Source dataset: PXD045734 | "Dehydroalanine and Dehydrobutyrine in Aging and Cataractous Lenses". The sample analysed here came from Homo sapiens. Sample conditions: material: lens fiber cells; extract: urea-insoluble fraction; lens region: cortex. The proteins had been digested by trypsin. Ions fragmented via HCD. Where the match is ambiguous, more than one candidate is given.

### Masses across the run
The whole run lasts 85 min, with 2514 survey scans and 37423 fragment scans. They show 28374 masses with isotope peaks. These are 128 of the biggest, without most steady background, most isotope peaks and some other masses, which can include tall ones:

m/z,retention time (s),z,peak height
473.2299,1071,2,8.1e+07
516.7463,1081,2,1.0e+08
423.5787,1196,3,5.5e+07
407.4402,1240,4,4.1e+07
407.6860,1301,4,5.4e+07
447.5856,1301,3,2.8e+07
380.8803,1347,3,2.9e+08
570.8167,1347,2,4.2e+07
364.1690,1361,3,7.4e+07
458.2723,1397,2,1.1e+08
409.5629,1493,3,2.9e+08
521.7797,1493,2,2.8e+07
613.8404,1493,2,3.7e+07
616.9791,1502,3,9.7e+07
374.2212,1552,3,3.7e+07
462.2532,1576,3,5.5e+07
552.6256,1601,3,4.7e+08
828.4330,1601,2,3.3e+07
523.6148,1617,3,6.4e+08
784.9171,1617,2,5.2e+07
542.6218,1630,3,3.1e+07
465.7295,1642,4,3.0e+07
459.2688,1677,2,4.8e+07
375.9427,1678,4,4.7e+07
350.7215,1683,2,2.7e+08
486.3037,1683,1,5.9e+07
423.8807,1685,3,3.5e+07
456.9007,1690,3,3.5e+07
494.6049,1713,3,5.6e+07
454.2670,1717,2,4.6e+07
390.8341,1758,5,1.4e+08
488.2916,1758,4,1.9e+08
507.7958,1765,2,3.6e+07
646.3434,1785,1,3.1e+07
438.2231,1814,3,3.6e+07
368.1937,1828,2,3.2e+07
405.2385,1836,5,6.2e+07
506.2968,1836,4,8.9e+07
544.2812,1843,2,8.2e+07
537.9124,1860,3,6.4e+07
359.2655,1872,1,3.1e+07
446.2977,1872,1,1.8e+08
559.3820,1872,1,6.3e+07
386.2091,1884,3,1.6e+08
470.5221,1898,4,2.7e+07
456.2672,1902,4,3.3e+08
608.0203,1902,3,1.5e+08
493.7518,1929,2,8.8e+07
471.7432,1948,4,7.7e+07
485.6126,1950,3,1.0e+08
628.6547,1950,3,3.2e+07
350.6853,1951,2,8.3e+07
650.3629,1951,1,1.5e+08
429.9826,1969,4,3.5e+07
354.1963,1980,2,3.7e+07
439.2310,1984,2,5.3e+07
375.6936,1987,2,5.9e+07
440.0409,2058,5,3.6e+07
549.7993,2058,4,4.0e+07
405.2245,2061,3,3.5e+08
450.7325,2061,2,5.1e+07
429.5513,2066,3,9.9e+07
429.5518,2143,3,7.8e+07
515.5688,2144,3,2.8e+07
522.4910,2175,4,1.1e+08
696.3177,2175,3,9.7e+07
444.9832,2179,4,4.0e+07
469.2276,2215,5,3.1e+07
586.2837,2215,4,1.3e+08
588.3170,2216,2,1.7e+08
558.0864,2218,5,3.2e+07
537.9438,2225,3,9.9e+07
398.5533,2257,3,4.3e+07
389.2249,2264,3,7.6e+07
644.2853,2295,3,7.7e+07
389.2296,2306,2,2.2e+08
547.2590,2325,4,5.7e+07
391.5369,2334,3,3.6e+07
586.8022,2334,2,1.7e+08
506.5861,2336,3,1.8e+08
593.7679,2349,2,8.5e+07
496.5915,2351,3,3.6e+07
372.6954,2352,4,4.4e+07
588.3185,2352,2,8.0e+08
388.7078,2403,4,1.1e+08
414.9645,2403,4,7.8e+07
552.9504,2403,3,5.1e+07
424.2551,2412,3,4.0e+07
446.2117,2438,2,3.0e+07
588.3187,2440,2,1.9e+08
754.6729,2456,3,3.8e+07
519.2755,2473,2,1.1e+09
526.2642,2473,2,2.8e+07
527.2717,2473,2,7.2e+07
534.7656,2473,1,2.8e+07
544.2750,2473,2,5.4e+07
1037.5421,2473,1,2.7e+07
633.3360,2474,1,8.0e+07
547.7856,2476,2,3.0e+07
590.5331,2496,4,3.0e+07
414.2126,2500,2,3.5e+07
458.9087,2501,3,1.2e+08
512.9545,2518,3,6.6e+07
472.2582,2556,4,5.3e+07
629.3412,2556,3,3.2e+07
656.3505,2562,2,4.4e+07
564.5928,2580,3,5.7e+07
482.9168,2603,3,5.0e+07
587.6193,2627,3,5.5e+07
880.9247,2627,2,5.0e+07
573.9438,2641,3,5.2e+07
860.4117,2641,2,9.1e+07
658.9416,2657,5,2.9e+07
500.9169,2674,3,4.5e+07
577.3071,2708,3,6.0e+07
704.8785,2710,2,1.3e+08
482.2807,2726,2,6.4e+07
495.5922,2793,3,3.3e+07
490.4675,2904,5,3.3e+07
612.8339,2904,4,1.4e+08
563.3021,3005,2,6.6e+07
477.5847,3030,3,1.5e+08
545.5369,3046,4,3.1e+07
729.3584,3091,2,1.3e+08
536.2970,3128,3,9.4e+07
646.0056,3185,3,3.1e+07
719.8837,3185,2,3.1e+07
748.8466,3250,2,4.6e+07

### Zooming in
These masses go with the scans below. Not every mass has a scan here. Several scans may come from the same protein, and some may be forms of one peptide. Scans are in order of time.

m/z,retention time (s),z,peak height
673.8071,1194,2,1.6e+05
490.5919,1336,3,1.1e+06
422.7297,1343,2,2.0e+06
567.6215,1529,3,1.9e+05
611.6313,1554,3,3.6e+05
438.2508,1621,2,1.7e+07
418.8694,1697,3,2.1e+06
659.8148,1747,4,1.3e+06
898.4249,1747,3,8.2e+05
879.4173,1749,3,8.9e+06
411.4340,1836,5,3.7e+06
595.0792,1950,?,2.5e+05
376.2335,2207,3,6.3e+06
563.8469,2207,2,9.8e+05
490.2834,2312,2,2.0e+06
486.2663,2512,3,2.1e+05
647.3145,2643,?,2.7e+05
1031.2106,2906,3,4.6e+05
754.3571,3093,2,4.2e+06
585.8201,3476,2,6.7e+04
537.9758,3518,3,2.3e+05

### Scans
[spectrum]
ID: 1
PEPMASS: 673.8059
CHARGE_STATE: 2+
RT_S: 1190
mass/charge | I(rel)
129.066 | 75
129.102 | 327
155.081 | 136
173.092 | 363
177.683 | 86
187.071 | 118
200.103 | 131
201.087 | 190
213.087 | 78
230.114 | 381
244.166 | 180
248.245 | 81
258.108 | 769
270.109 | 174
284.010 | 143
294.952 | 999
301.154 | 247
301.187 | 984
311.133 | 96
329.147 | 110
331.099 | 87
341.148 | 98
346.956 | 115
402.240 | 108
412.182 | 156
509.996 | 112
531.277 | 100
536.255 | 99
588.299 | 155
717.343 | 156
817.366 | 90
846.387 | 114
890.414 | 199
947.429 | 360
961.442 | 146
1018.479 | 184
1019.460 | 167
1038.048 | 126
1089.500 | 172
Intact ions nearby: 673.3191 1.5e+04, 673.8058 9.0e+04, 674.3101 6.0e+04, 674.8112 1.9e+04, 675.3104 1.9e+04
Shortlist: {"AEGAATEEE[Carbamidomethyl]GTPK": "45%", "AEGAATEE[Carbamidomethyl]EGTPK": "30%", "none of these": "25%"}
Assignments under the best match:
mz,ion
129.066,internal GA
129.102,y1-H2O
173.092,a2
187.071,internal EG
200.103,internal GAA
201.087,b2
230.114,a3
244.166,y2
258.108,b3
311.133,b4-H2O
329.147,b4
402.240,y4
536.255,y10-H2O 2+
588.299,y5
717.343,y6
846.387,y7
947.429,y8
1018.479,y9
1089.500,y10

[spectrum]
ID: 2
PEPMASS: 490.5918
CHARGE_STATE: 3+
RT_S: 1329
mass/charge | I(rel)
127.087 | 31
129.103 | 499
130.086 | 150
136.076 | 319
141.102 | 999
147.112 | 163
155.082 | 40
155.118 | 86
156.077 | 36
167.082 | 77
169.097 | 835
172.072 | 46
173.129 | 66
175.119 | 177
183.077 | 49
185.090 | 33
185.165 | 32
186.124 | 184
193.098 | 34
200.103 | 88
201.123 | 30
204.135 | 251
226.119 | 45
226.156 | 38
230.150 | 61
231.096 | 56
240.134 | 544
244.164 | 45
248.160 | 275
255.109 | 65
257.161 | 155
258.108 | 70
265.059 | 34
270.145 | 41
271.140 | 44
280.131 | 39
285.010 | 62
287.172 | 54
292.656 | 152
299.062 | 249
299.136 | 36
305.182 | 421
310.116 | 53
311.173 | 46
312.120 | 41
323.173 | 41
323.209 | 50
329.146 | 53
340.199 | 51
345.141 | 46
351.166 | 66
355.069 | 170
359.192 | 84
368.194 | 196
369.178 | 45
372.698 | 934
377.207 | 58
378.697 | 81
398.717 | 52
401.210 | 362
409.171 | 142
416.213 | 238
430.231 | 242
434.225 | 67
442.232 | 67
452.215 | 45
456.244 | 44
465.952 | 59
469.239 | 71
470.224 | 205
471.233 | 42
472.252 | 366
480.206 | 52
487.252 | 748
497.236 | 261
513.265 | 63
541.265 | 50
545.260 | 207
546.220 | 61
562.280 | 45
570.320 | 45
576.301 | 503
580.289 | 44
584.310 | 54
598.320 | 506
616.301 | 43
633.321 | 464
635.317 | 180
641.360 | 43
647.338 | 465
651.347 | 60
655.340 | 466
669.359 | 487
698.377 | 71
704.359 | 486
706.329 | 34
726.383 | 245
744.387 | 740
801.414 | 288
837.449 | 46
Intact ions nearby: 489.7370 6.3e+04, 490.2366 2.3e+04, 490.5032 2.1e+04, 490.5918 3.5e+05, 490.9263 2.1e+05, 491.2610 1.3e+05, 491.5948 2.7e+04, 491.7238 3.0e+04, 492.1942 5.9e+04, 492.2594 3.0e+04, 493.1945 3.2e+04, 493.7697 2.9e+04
Shortlist: {"[Carbamidomethyl]-KTEAPAAPAAQETK": "30%", "KTEAPAAPAAQETK[Carbamidomethyl]": "15%", "K[Carbamidomethyl]TEAPAAPAAQETK": "15%", "KTEAPAAPAAQE[Carbamidomethyl]TK": "10%", "none of these": "30%"}
Assignments under the best match:
mz,ion
129.103,y1-H2O
130.086,y1-NH3
147.112,y1
186.124,b1
230.150,y2-H2O
240.134,internal APA
248.160,y2
270.145,b2-NH3
271.140,internal AAQ
287.172,b2
292.656,b5 2+
311.173,internal APAA
329.146,internal AQE
359.192,y3-H2O
368.194,internal PAAQ
369.178,internal EAPA
372.698,y7 2+
377.207,y3
416.213,b3
469.239,b4-H2O
470.224,b4-NH3
487.252,b4
497.236,internal PAAQE
576.301,y5
584.310,b5
647.338,y6
655.340,b6
726.383,b7
744.387,y7

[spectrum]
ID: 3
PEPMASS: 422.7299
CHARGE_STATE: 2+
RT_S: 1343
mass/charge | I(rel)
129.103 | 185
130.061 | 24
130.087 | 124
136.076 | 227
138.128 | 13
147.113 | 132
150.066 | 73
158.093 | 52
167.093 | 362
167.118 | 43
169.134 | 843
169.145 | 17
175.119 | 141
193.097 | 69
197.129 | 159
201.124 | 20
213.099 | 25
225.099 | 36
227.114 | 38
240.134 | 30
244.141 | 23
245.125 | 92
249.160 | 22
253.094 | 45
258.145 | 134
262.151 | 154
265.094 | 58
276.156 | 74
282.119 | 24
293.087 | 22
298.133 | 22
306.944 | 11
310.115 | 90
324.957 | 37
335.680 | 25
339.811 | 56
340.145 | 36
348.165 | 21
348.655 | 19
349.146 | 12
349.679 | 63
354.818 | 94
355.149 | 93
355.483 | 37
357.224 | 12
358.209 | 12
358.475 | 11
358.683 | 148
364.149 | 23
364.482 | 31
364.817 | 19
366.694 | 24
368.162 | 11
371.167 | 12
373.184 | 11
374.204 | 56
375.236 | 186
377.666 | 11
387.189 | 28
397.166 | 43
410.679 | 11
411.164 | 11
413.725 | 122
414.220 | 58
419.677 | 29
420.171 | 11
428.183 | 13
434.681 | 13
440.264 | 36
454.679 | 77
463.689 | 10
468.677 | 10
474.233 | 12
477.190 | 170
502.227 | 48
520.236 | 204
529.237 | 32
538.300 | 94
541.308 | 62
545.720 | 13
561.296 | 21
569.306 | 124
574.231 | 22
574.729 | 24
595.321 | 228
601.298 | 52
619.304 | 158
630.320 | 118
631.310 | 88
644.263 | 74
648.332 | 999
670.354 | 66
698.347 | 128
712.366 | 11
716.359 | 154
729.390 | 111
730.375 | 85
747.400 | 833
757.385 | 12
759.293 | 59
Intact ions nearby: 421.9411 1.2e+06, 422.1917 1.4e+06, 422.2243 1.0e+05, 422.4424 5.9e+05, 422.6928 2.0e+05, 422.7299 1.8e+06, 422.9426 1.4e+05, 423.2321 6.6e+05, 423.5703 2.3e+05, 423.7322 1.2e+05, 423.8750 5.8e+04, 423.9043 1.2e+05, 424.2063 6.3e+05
Shortlist: {"KQTENPK": "35%", "none of these": "65%"}
Assignments:
mz,ion
129.103,y1-H2O
130.087,y1-NH3
147.113,y1
240.134,b2-NH3
349.679,b6 2+
358.209,b3
358.683,y6 2+
413.725,p-H2O 2+
414.220,p-NH3 2+
601.298,b5
670.354,a6
698.347,b6
716.359,y6

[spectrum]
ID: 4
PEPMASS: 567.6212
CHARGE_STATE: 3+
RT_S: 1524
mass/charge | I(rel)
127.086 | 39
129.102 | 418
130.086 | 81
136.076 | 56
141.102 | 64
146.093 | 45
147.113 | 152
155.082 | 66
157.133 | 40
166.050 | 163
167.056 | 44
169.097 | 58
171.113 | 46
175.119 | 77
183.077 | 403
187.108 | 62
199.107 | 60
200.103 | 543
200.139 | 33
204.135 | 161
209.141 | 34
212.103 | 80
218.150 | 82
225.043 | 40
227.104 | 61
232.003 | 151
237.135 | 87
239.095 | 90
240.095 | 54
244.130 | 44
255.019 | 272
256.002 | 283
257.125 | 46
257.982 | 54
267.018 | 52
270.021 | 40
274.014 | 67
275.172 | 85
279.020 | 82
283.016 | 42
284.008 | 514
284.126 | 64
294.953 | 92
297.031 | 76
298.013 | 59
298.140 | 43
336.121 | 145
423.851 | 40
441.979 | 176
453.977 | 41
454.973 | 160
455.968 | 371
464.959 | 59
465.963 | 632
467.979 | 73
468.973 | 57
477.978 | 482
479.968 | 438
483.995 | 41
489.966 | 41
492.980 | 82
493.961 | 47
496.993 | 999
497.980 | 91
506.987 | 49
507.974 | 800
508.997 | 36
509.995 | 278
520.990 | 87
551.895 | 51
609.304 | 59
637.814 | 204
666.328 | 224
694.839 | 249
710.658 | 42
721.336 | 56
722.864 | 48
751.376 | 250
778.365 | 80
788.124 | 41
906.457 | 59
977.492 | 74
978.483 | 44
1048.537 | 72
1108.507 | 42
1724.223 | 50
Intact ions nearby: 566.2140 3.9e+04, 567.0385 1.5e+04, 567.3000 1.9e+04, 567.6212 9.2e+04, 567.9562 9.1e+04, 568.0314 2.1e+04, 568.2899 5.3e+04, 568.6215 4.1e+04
Shortlist: {"AQLGGPEAAK[Carbamidomethyl]SDETAAK": "45%", "AQLGGPEAAKSD[Carbamidomethyl]ETAAK": "15%", "AQLGGPEAAKSDE[Carbamidomethyl]TAAK": "10%", "none of these": "30%"}
Assignments under the best match:
mz,ion
129.102,y1-H2O
130.086,y1-NH3
147.113,y1
183.077,b2-NH3
187.108,y4-NH3 2+
200.103,b2
200.139,y2-H2O
212.103,internal GGP
218.150,y2
244.130,internal TAA
284.126,internal GPE
298.140,internal PEA
637.814,y12 2+
666.328,y13 2+
694.839,y14 2+
721.336,y7
751.376,y15 2+
778.365,b9-NH3
906.457,y8
977.492,y9
1048.537,y10

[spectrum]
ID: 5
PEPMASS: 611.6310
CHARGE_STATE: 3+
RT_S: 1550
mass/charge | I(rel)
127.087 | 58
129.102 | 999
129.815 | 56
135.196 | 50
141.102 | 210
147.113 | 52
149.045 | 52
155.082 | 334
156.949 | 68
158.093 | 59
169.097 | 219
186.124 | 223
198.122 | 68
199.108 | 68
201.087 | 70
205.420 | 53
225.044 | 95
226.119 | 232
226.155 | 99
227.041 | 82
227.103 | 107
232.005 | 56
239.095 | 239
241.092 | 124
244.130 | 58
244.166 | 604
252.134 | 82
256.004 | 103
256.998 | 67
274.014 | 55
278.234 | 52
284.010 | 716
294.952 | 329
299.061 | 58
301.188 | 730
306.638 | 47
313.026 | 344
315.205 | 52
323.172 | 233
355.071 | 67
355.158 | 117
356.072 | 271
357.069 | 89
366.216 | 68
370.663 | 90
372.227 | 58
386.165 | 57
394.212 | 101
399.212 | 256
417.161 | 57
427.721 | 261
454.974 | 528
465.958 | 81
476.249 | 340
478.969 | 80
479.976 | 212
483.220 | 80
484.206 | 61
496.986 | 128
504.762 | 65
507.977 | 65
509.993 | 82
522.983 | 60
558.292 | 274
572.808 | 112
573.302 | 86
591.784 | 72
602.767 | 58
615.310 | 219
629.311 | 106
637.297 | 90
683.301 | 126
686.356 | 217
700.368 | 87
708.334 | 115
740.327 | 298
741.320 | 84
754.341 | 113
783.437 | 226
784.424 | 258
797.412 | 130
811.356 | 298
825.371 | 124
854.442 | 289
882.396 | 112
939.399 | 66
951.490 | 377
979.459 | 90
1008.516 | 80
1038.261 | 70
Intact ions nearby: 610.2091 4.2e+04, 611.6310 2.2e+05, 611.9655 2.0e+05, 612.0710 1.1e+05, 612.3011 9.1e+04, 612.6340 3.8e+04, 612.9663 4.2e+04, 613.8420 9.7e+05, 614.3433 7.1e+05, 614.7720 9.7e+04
Shortlist: {"[Carbamidomethyl]-APEQEQAAPGPAAGGEAPK": "45%", "APE[Carbamidomethyl]QEQAAPGPAAGGEAPK": "20%", "none of these": "35%"}
Assignments under the best match:
mz,ion
129.102,y1-H2O
147.113,y1
198.122,a2
226.119,b2
226.155,y2-H2O
244.166,y2
252.134,internal PGP
315.205,y3
323.172,internal APGP
355.158,b3
386.165,internal QEQ
394.212,internal PGPAA
399.212,y9 2+
427.721,y10 2+
476.249,y11 2+
483.220,b4
484.206,internal PEQE
558.292,y6
683.301,internal PEQEQA
700.368,y8
740.327,b6
797.412,y9
811.356,b7
854.442,y10
882.396,b8
951.490,y11
979.459,b9

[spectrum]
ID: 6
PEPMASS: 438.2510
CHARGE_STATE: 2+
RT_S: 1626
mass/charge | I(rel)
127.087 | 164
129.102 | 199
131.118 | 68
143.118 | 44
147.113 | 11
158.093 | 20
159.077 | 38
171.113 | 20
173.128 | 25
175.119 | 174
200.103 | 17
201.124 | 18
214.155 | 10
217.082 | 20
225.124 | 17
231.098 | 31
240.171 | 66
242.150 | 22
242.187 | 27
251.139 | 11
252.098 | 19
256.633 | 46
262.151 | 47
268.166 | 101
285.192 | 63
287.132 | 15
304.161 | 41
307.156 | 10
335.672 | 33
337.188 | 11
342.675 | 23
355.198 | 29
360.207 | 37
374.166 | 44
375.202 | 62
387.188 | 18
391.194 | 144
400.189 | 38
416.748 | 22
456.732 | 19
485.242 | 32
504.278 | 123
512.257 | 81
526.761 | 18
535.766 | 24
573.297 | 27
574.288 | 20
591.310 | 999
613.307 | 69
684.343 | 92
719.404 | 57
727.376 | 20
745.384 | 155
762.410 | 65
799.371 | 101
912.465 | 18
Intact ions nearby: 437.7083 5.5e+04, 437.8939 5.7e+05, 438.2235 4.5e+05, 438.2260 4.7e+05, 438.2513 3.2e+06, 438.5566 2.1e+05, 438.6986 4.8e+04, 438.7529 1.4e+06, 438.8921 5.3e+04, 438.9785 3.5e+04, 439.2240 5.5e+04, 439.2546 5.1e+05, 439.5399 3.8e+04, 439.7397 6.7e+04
Shortlist: {"LK[Carbamyl]SISER": "50%", "[Carbamyl]-LKSISER": "40%"}
Assignments under the best match:
mz,ion
158.093,y1-NH3
173.128,internal SI-CO
175.119,y1
201.124,internal SI
217.082,internal SE
268.166,b2-NH3
285.192,b2
287.132,y2-NH3
304.161,y2
355.198,b3-NH3
374.166,y3-NH3
391.194,y3
504.278,y4
573.297,y5-H2O
574.288,y5-NH3
591.310,y5
745.384,y6-NH3
762.410,y6

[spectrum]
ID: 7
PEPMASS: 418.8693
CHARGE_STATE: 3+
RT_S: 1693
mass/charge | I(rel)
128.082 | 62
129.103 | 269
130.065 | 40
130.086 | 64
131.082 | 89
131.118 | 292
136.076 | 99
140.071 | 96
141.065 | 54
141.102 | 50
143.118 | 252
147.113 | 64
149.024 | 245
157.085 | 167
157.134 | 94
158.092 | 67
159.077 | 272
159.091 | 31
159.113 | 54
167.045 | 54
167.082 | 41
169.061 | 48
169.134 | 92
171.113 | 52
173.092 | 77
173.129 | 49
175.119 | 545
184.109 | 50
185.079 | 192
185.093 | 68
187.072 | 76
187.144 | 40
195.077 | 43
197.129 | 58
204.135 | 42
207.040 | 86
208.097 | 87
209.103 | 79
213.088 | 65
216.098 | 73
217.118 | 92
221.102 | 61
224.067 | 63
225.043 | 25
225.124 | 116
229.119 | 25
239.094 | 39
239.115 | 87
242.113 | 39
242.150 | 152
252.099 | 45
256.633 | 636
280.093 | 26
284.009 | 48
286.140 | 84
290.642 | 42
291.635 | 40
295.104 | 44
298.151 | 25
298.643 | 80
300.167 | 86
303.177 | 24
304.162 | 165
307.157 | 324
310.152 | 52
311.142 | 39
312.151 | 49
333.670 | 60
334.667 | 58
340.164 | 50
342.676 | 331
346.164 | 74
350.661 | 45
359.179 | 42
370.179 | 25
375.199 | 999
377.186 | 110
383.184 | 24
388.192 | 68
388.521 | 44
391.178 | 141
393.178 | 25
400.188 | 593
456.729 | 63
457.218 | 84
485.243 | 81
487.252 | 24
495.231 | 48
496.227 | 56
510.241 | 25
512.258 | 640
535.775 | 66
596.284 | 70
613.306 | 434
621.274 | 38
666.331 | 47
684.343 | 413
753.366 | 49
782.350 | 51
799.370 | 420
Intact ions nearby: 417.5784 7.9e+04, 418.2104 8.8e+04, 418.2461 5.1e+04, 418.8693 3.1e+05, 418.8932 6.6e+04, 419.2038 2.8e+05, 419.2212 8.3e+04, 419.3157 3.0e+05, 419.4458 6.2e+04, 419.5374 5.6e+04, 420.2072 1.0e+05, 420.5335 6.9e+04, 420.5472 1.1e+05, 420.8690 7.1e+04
Shortlist: no confident match

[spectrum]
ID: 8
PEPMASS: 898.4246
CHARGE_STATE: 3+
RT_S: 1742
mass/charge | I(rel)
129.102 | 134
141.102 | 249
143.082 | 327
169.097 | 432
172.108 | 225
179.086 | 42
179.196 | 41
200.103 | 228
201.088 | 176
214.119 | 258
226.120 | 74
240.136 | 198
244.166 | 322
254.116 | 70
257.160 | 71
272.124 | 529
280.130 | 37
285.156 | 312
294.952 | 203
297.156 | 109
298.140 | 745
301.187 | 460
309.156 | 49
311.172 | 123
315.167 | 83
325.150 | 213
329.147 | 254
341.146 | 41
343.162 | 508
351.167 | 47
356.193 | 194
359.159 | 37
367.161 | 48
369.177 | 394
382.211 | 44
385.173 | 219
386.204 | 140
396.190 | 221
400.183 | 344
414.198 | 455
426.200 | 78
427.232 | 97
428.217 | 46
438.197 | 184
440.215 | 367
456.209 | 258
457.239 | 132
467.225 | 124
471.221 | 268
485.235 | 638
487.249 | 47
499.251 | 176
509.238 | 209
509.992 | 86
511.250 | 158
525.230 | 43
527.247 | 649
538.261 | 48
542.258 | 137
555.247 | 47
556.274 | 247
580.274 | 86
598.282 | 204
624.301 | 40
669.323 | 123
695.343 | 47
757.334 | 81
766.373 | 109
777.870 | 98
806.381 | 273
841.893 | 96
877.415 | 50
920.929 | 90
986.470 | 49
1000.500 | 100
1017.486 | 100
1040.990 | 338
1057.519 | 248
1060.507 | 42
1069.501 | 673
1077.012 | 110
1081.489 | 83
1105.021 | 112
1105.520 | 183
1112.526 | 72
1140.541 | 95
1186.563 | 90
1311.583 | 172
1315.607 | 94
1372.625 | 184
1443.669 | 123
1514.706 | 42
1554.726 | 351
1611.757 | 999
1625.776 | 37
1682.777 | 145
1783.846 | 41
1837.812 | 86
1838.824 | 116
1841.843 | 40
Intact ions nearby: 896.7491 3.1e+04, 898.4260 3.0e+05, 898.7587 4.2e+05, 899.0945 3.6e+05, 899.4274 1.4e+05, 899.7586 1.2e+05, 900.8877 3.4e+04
Shortlist: {"AAEAAAAPAESAAPAAGEEPSKEEGE[Carbamidomethyl]PK": "50%", "AAEAAAAPAESAAPAAGEEPSKEEGEPK[Carbamidomethyl]": "5%", "none of these": "45%"}
Assignments under the best match:
mz,ion
129.102,y1-H2O
143.082,b2
200.103,internal AAG
214.119,internal AAA
240.136,internal AAP
244.166,y2
254.116,b3-H2O
272.124,b3
280.130,internal PAE-H2O
285.156,internal AAAA
297.156,internal PAAG
298.140,internal PAE
311.172,internal AAAP
315.167,a4
325.150,b4-H2O
329.147,internal AAGE
341.146,internal GE[Carbamidomethyl]P
343.162,b4
359.159,internal AESA
369.177,internal APAE
385.173,internal PAES
386.204,a5
396.190,b5-H2O
414.198,b5
426.200,internal PAAGE
428.217,y7-H2O 2+
456.209,internal PAESA
457.239,a6
467.225,b6-H2O
485.235,b6
487.249,y4
527.247,internal PAESAA
538.261,b7-H2O
556.274,b7
598.282,y5-H2O
806.381,y15 2+
841.893,y16 2+
877.415,y17 2+
920.929,y18 2+
1057.519,y9
1060.507,y21-H2O 2+
1069.501,y21 2+
1105.021,y22 2+
1105.520,y22 2+ isotope
1140.541,y23 2+
1186.563,y10
1315.607,y11
1372.625,y12
1443.669,y13
1514.706,y14
1611.757,y15
1682.777,y16

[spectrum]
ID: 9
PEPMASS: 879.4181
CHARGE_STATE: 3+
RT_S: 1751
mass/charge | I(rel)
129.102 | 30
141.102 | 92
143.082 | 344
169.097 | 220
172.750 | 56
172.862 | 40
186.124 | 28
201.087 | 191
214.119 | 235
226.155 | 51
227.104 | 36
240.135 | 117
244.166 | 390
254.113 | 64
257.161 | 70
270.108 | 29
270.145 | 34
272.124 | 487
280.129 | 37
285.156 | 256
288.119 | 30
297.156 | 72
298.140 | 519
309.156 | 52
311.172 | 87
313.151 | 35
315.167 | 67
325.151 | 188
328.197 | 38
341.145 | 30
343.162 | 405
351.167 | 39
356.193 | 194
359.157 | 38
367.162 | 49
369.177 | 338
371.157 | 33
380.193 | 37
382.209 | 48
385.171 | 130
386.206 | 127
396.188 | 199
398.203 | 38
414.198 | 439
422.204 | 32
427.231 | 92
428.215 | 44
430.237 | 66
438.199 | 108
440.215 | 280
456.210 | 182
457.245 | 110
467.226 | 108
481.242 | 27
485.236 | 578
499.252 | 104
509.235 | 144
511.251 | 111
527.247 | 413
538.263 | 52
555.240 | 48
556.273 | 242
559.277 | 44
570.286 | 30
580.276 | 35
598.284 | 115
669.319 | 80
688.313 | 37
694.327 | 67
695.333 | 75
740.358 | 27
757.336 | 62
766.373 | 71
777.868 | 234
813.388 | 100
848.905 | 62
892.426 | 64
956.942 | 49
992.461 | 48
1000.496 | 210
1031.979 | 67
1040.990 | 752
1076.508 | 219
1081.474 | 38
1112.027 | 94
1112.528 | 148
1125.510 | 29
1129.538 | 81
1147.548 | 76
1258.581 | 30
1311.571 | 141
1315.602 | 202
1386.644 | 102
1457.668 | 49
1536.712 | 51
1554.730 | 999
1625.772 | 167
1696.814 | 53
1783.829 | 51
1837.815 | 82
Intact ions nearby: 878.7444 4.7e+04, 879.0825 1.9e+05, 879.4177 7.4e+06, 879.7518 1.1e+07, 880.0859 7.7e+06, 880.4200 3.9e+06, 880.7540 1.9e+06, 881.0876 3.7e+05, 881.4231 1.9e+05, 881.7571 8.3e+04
Shortlist: {"AAEAAAAPAESAAPAAGEEPSKEEGEPK": "99%"}
Assignments:
mz,ion
129.102,y1-H2O
141.102,internal AP-CO
143.082,b2
169.097,internal AP
201.087,internal AE
214.119,internal AAA
226.155,y2-H2O
227.104,internal EP
240.135,internal AAP
244.166,y2
254.113,b3-H2O
270.108,internal AES-H2O
272.124,b3
280.129,internal PAE-H2O
285.156,internal AAAA
288.119,internal AES
297.156,internal PAAG
298.140,internal PAE
311.172,internal AAAP
315.167,a4
325.151,b4-H2O
343.162,b4
359.157,internal AESA
369.177,internal APAE
385.171,internal PAES
386.206,a5
396.188,b5-H2O
414.198,b5
456.210,internal PAESA
467.226,b6-H2O
485.236,b6
527.247,internal PAESAA
538.263,b7-H2O
555.240,internal PAAGEE
556.273,b7
559.277,y5
688.313,y6
777.868,y15 2+
813.388,y16 2+
848.905,y17 2+
892.426,y18 2+
956.942,y19 2+
992.461,y20 2+
1000.496,y9
1031.979,y21-H2O 2+
1040.990,y21 2+
1076.508,y22 2+
1112.027,y23 2+
1112.528,y23 2+ isotope
1129.538,y10
1147.548,y24 2+
1258.581,y11
1315.602,y12
1386.644,y13
1457.668,y14
1536.712,y15-H2O
1554.730,y15
1625.772,y16
1696.814,y17
1783.829,y18

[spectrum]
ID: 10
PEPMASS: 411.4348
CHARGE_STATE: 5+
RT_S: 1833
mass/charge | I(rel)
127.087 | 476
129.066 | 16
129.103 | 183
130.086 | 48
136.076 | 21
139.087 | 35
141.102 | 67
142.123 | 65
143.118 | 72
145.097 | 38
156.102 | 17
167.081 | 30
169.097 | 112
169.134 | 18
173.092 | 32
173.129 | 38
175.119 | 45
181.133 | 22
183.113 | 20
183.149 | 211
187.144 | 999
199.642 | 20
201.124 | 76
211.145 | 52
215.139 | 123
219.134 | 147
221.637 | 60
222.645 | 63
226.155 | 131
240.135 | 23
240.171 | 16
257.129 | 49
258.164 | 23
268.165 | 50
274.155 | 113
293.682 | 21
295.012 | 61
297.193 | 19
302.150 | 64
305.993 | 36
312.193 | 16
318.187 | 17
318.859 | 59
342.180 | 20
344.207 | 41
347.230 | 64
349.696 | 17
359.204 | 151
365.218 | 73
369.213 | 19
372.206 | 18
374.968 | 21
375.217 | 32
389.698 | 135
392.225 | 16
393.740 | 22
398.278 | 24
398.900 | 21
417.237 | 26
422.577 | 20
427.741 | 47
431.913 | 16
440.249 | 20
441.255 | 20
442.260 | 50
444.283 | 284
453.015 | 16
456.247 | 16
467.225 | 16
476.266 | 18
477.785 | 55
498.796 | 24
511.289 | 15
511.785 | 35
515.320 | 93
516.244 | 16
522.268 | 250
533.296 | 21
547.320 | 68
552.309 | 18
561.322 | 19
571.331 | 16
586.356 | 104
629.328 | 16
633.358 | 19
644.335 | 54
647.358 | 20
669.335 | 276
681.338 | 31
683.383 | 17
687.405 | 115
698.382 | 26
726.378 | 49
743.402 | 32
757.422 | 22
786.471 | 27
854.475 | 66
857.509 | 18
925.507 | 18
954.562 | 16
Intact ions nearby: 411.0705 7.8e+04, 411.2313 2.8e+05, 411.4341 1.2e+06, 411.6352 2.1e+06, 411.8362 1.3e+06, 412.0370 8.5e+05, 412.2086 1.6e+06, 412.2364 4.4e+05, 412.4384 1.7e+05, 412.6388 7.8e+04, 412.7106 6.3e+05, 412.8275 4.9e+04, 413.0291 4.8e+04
Shortlist: no reliable match

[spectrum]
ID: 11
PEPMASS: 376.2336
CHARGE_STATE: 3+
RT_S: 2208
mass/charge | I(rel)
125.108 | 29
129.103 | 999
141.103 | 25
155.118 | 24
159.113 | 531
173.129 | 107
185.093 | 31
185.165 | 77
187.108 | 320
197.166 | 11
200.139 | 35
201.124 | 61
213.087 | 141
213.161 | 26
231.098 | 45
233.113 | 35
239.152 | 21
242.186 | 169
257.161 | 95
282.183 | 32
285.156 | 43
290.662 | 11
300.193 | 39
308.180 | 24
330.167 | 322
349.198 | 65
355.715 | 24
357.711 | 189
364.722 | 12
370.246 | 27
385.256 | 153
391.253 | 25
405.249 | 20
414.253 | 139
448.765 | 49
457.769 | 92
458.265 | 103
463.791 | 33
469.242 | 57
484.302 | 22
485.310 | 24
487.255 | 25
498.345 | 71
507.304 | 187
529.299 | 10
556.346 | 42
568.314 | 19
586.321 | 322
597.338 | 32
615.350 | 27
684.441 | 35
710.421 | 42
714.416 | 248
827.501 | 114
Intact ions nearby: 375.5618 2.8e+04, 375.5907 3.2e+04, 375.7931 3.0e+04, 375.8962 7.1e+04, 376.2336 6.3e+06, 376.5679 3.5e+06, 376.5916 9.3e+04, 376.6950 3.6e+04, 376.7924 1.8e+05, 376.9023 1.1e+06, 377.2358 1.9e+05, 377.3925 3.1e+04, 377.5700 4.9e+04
Shortlist: {"LSVLKGAKPDV": "99%"}
Assignments:
mz,ion
173.129,a2
201.124,b2
233.113,y2
257.161,internal KGA
282.183,b3-H2O
300.193,b3
330.167,y3
349.198,y7-NH3 2+
357.711,y7 2+
370.246,internal LKGA
385.256,internal KGAK
405.249,y8-H2O 2+
414.253,y8 2+
458.265,y4
463.791,y9 2+
507.304,y10 2+
529.299,y5
568.314,y6-H2O
586.321,y6
714.416,y7
827.501,y8

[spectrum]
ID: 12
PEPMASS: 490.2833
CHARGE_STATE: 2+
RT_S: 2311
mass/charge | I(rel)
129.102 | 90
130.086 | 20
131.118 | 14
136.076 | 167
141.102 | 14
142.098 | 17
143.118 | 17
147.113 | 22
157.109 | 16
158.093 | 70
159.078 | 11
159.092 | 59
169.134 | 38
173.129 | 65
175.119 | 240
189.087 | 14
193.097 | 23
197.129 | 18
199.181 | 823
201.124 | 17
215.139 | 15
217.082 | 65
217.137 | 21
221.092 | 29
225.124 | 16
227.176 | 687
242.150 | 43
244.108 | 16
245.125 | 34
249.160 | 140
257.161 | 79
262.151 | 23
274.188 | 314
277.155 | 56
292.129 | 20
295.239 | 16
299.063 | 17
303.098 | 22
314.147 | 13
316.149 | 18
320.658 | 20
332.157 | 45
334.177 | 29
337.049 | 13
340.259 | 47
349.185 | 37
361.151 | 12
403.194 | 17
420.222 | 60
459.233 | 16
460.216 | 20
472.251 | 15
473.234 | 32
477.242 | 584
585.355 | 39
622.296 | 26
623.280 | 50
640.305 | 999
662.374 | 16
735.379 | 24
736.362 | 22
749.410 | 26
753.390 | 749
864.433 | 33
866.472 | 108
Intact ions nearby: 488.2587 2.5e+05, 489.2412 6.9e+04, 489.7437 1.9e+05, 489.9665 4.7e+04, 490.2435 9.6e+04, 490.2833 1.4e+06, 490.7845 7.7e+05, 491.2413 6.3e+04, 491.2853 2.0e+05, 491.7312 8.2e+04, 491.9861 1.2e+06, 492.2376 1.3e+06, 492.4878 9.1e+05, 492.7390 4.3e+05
Shortlist: {"LLIYGASSR": "99%"}
Assignments:
mz,ion
136.076,imm Y
157.109,y1-H2O
158.093,y1-NH3
159.078,internal AS
175.119,y1
193.097,internal YG-CO
199.181,a2
221.092,internal YG
227.176,b2
245.125,y2-NH3
249.160,internal IY-CO
262.151,y2
277.155,internal IY
292.129,internal YGA
320.658,y6 2+
332.157,y3-NH3
334.177,internal IYG
340.259,b3
349.185,y3
403.194,y4-NH3
420.222,y4
459.233,y5-H2O
460.216,y5-NH3
477.242,y5
622.296,y6-H2O
623.280,y6-NH3
640.305,y6
735.379,y7-H2O
736.362,y7-NH3
753.390,y7
866.472,y8

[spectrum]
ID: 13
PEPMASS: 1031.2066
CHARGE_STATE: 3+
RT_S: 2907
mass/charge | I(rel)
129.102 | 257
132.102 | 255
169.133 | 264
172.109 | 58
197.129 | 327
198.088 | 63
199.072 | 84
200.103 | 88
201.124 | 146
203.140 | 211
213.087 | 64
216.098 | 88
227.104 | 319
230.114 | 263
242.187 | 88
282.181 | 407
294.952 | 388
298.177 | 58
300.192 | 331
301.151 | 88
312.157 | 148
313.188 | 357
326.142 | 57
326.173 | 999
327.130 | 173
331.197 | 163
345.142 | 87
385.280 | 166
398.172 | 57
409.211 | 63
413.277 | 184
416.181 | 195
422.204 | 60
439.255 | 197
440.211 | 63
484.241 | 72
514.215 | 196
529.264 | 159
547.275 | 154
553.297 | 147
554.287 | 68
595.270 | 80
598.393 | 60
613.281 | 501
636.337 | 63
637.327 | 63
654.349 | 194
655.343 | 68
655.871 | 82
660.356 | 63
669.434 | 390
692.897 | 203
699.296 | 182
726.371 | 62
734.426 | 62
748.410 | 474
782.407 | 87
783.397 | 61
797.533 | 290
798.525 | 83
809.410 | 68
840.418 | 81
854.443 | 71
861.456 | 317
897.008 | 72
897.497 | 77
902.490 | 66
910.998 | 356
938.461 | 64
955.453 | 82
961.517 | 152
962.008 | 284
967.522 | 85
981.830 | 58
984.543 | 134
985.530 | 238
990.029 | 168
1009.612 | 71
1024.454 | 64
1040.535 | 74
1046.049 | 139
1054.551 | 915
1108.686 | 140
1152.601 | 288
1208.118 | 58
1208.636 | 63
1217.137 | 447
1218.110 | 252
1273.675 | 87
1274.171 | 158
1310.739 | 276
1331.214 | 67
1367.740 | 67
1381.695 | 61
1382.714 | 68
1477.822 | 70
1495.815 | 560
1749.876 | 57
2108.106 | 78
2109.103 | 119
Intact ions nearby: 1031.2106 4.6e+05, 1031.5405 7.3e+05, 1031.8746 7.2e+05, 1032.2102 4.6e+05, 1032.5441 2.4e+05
Shortlist: {"LSVLKGAKPDVSN[Deamidated]GQPEVTGEPVELNTQAL": "90%"}
Assignments:
mz,ion
132.102,y1
169.133,internal PV-CO
172.109,internal QA-CO
197.129,internal PV
198.088,internal NT-H2O
200.103,internal QA
201.124,b2
203.140,y2
213.087,internal PD
216.098,internal NT
227.104,internal PE
230.114,internal TQ
242.187,internal LK
282.181,b3-H2O
300.192,b3
301.151,internal TQA
312.157,internal PDV
313.188,y3-H2O
326.173,internal PEV
331.197,y3
385.280,a4
413.277,b4
439.255,internal PVEL
484.241,internal PEVTG
514.215,internal PDVSN[Deamidated]
529.264,y5-NH3
553.297,internal PVELN
598.393,b6
613.281,internal PEVTGE
654.349,internal PVELNT
655.871,b13 2+
669.434,b7
748.410,b15 2+
797.533,b8
861.456,b17 2+
902.490,b18-NH3 2+
910.998,b18 2+
961.517,b19 2+
967.522,y9-NH3
984.543,y9
990.029,b20 2+
1009.612,b10
1046.049,b21-NH3 2+
1054.551,b21 2+
1108.686,b11
1152.601,b23 2+
1208.118,b24-H2O 2+
1208.636,b24-NH3 2+
1217.137,b24 2+
1273.675,b25 2+
1274.171,b25 2+ isotope
1310.739,b13
1367.740,b14
1477.822,b15-H2O
1495.815,b15
2108.106,b21
2109.103,b21 isotope

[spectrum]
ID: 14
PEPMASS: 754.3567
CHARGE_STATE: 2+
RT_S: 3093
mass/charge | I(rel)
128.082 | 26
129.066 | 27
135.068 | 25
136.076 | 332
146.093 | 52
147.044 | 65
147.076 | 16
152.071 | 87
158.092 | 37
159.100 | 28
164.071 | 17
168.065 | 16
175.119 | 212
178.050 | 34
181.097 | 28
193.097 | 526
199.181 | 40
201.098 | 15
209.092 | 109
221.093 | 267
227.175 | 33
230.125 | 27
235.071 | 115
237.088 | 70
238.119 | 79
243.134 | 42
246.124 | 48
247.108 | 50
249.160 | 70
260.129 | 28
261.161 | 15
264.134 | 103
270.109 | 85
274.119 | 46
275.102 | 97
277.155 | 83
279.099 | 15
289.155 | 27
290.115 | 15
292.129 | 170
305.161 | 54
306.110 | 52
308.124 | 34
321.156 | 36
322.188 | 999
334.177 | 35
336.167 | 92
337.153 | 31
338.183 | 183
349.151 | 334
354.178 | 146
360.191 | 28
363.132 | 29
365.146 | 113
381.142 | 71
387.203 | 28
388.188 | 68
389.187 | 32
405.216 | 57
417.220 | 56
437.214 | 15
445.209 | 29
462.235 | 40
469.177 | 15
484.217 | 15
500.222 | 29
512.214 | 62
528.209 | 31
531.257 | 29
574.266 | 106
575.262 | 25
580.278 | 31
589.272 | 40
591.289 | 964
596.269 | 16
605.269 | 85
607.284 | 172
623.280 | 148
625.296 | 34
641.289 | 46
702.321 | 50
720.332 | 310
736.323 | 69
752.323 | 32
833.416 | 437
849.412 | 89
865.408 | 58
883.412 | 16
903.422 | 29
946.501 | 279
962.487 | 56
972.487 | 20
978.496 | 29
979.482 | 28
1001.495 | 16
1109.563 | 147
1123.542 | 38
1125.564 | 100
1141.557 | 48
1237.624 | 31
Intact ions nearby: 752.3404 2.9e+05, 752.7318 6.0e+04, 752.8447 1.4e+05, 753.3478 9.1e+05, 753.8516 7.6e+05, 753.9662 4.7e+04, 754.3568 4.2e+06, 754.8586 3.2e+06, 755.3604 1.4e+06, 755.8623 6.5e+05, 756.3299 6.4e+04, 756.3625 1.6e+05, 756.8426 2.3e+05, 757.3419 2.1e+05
Shortlist: {"GYAGYFDLWPYR": "99%"}
Assignments:
mz,ion
136.076,imm Y
158.092,y1-NH3
175.119,y1
193.097,a2
221.093,b2
264.134,a3
274.119,b3-H2O
292.129,b3
321.156,y2-NH3
338.183,y2
349.151,b4
484.217,a5
512.214,b5
580.278,y8 2+
1141.557,y8-H2O

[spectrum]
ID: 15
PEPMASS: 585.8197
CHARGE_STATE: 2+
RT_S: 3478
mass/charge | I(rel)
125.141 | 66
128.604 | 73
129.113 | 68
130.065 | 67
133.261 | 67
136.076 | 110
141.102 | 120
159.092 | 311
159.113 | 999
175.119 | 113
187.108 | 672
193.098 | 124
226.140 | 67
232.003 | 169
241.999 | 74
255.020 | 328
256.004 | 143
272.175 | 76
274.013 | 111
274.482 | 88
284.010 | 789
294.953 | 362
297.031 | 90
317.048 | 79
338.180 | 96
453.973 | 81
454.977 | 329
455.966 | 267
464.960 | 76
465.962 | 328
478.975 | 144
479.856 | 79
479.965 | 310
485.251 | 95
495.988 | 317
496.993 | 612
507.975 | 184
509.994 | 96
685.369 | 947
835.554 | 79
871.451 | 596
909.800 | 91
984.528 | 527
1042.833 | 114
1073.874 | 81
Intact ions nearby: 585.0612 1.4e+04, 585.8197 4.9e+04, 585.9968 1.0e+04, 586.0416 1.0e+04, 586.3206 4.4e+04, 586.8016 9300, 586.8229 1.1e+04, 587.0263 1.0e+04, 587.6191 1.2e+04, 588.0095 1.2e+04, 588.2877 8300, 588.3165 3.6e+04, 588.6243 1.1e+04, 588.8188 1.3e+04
Shortlist: {"SVLWTVFYR": "99%"}
Assignments:
mz,ion
129.113,imm R
136.076,imm Y
159.092,imm W
159.113,a2
175.119,y1
187.108,b2
338.180,y2
485.251,y3
685.369,y5
871.451,y6
984.528,y7

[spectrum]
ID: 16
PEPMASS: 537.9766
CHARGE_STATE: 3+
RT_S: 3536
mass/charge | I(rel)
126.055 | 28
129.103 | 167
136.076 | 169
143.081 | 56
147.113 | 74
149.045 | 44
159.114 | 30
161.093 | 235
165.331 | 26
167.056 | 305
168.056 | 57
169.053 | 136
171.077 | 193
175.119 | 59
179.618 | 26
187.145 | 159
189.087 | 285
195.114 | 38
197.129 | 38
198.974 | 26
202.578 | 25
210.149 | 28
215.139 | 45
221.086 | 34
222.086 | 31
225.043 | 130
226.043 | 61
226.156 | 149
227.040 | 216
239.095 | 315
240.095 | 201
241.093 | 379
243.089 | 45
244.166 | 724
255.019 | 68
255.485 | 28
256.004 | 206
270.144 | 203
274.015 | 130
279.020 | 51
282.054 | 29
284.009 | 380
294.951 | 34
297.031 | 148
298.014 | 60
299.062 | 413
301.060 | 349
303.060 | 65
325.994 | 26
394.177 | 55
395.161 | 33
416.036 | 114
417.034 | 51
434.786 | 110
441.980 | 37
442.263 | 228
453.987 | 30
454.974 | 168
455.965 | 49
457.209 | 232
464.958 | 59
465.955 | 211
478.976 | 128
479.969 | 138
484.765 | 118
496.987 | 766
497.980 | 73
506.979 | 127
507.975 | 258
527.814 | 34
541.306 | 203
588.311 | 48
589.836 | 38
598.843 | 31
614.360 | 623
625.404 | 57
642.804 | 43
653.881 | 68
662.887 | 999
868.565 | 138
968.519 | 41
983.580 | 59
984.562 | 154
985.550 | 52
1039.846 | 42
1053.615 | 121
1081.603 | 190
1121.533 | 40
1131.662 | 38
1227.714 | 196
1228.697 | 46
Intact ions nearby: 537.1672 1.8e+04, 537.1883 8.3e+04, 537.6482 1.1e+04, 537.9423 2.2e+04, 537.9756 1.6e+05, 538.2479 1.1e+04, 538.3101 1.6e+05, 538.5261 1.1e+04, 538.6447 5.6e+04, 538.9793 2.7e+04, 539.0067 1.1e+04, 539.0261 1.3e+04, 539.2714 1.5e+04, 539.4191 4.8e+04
Shortlist: {"TSVPPFN[Deamidated]LRELLPK": "99%"}
Assignments:
mz,ion
129.103,y1-H2O
147.113,y1
161.093,a2
171.077,b2-H2O
189.087,b2
226.156,y2-H2O
244.166,y2
270.144,b3-H2O
434.786,y7 2+
442.263,y11 3+
457.209,internal PPFN[Deamidated]
614.360,y10 2+
653.881,y11-H2O 2+
662.887,y11 2+
868.565,y7
1227.714,y10

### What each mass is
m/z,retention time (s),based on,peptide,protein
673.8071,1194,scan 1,AEGAATEEE[Carbamidomethyl]GTPK (only a guess),"BASP1, if the peptide is right"
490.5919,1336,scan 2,[Carbamidomethyl]-KTEAPAAPAAQETK (only a guess),"BASP1, if the peptide is right"
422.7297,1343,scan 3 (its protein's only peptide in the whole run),KQTENPK (only a guess),"DMD, if the peptide is right (rests on one peptide)"
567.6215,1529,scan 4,AQLGGPEAAK[Carbamidomethyl]SDETAAK (only a guess),"HSPB1, if the peptide is right"
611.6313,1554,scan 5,[Carbamidomethyl]-APEQEQAAPGPAAGGEAPK (only a guess),"BASP1, if the peptide is right"
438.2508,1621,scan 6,LK[Carbamyl]SISER (site uncertain),MIP
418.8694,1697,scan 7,unknown,-
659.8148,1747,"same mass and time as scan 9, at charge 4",AAEAAAAPAESAAPAAGEEPSKEEGEPK,BASP1
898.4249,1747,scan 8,AAEAAAAPAESAAPAAGEEPSKEEGE[Carbamidomethyl]PK (uncertain),"BASP1, if the peptide is right"
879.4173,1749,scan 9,AAEAAAAPAESAAPAAGEEPSKEEGEPK,BASP1
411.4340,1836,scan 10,unknown,-
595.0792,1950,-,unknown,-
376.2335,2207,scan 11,LSVLKGAKPDV,MIP
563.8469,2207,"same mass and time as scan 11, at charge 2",LSVLKGAKPDV,MIP
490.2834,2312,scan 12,LLIYGASSR,IGKV3-20
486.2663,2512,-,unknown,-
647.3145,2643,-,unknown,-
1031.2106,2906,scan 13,LSVLKGAKPDVSN[Deamidated]GQPEVTGEPVELNTQAL,MIP
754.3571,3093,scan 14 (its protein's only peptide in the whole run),GYAGYFDLWPYR,RBMXL3 (rests on one peptide)
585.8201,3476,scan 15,SVLWTVFYR,CA14
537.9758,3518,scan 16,TSVPPFN[Deamidated]LRELLPK,CA14

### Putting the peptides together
- Scans 6, 11 and 13: 3 peptides of Lens fiber major intrinsic protein (MIP, P30301). These scans cover residues 227-263 of its 263 residues.
- Scans 15 and 16: 2 peptides of Carbonic anhydrase 14 (CA14, Q9ULX7). These scans cover residues 191-204 and 224-232 of its 337 residues.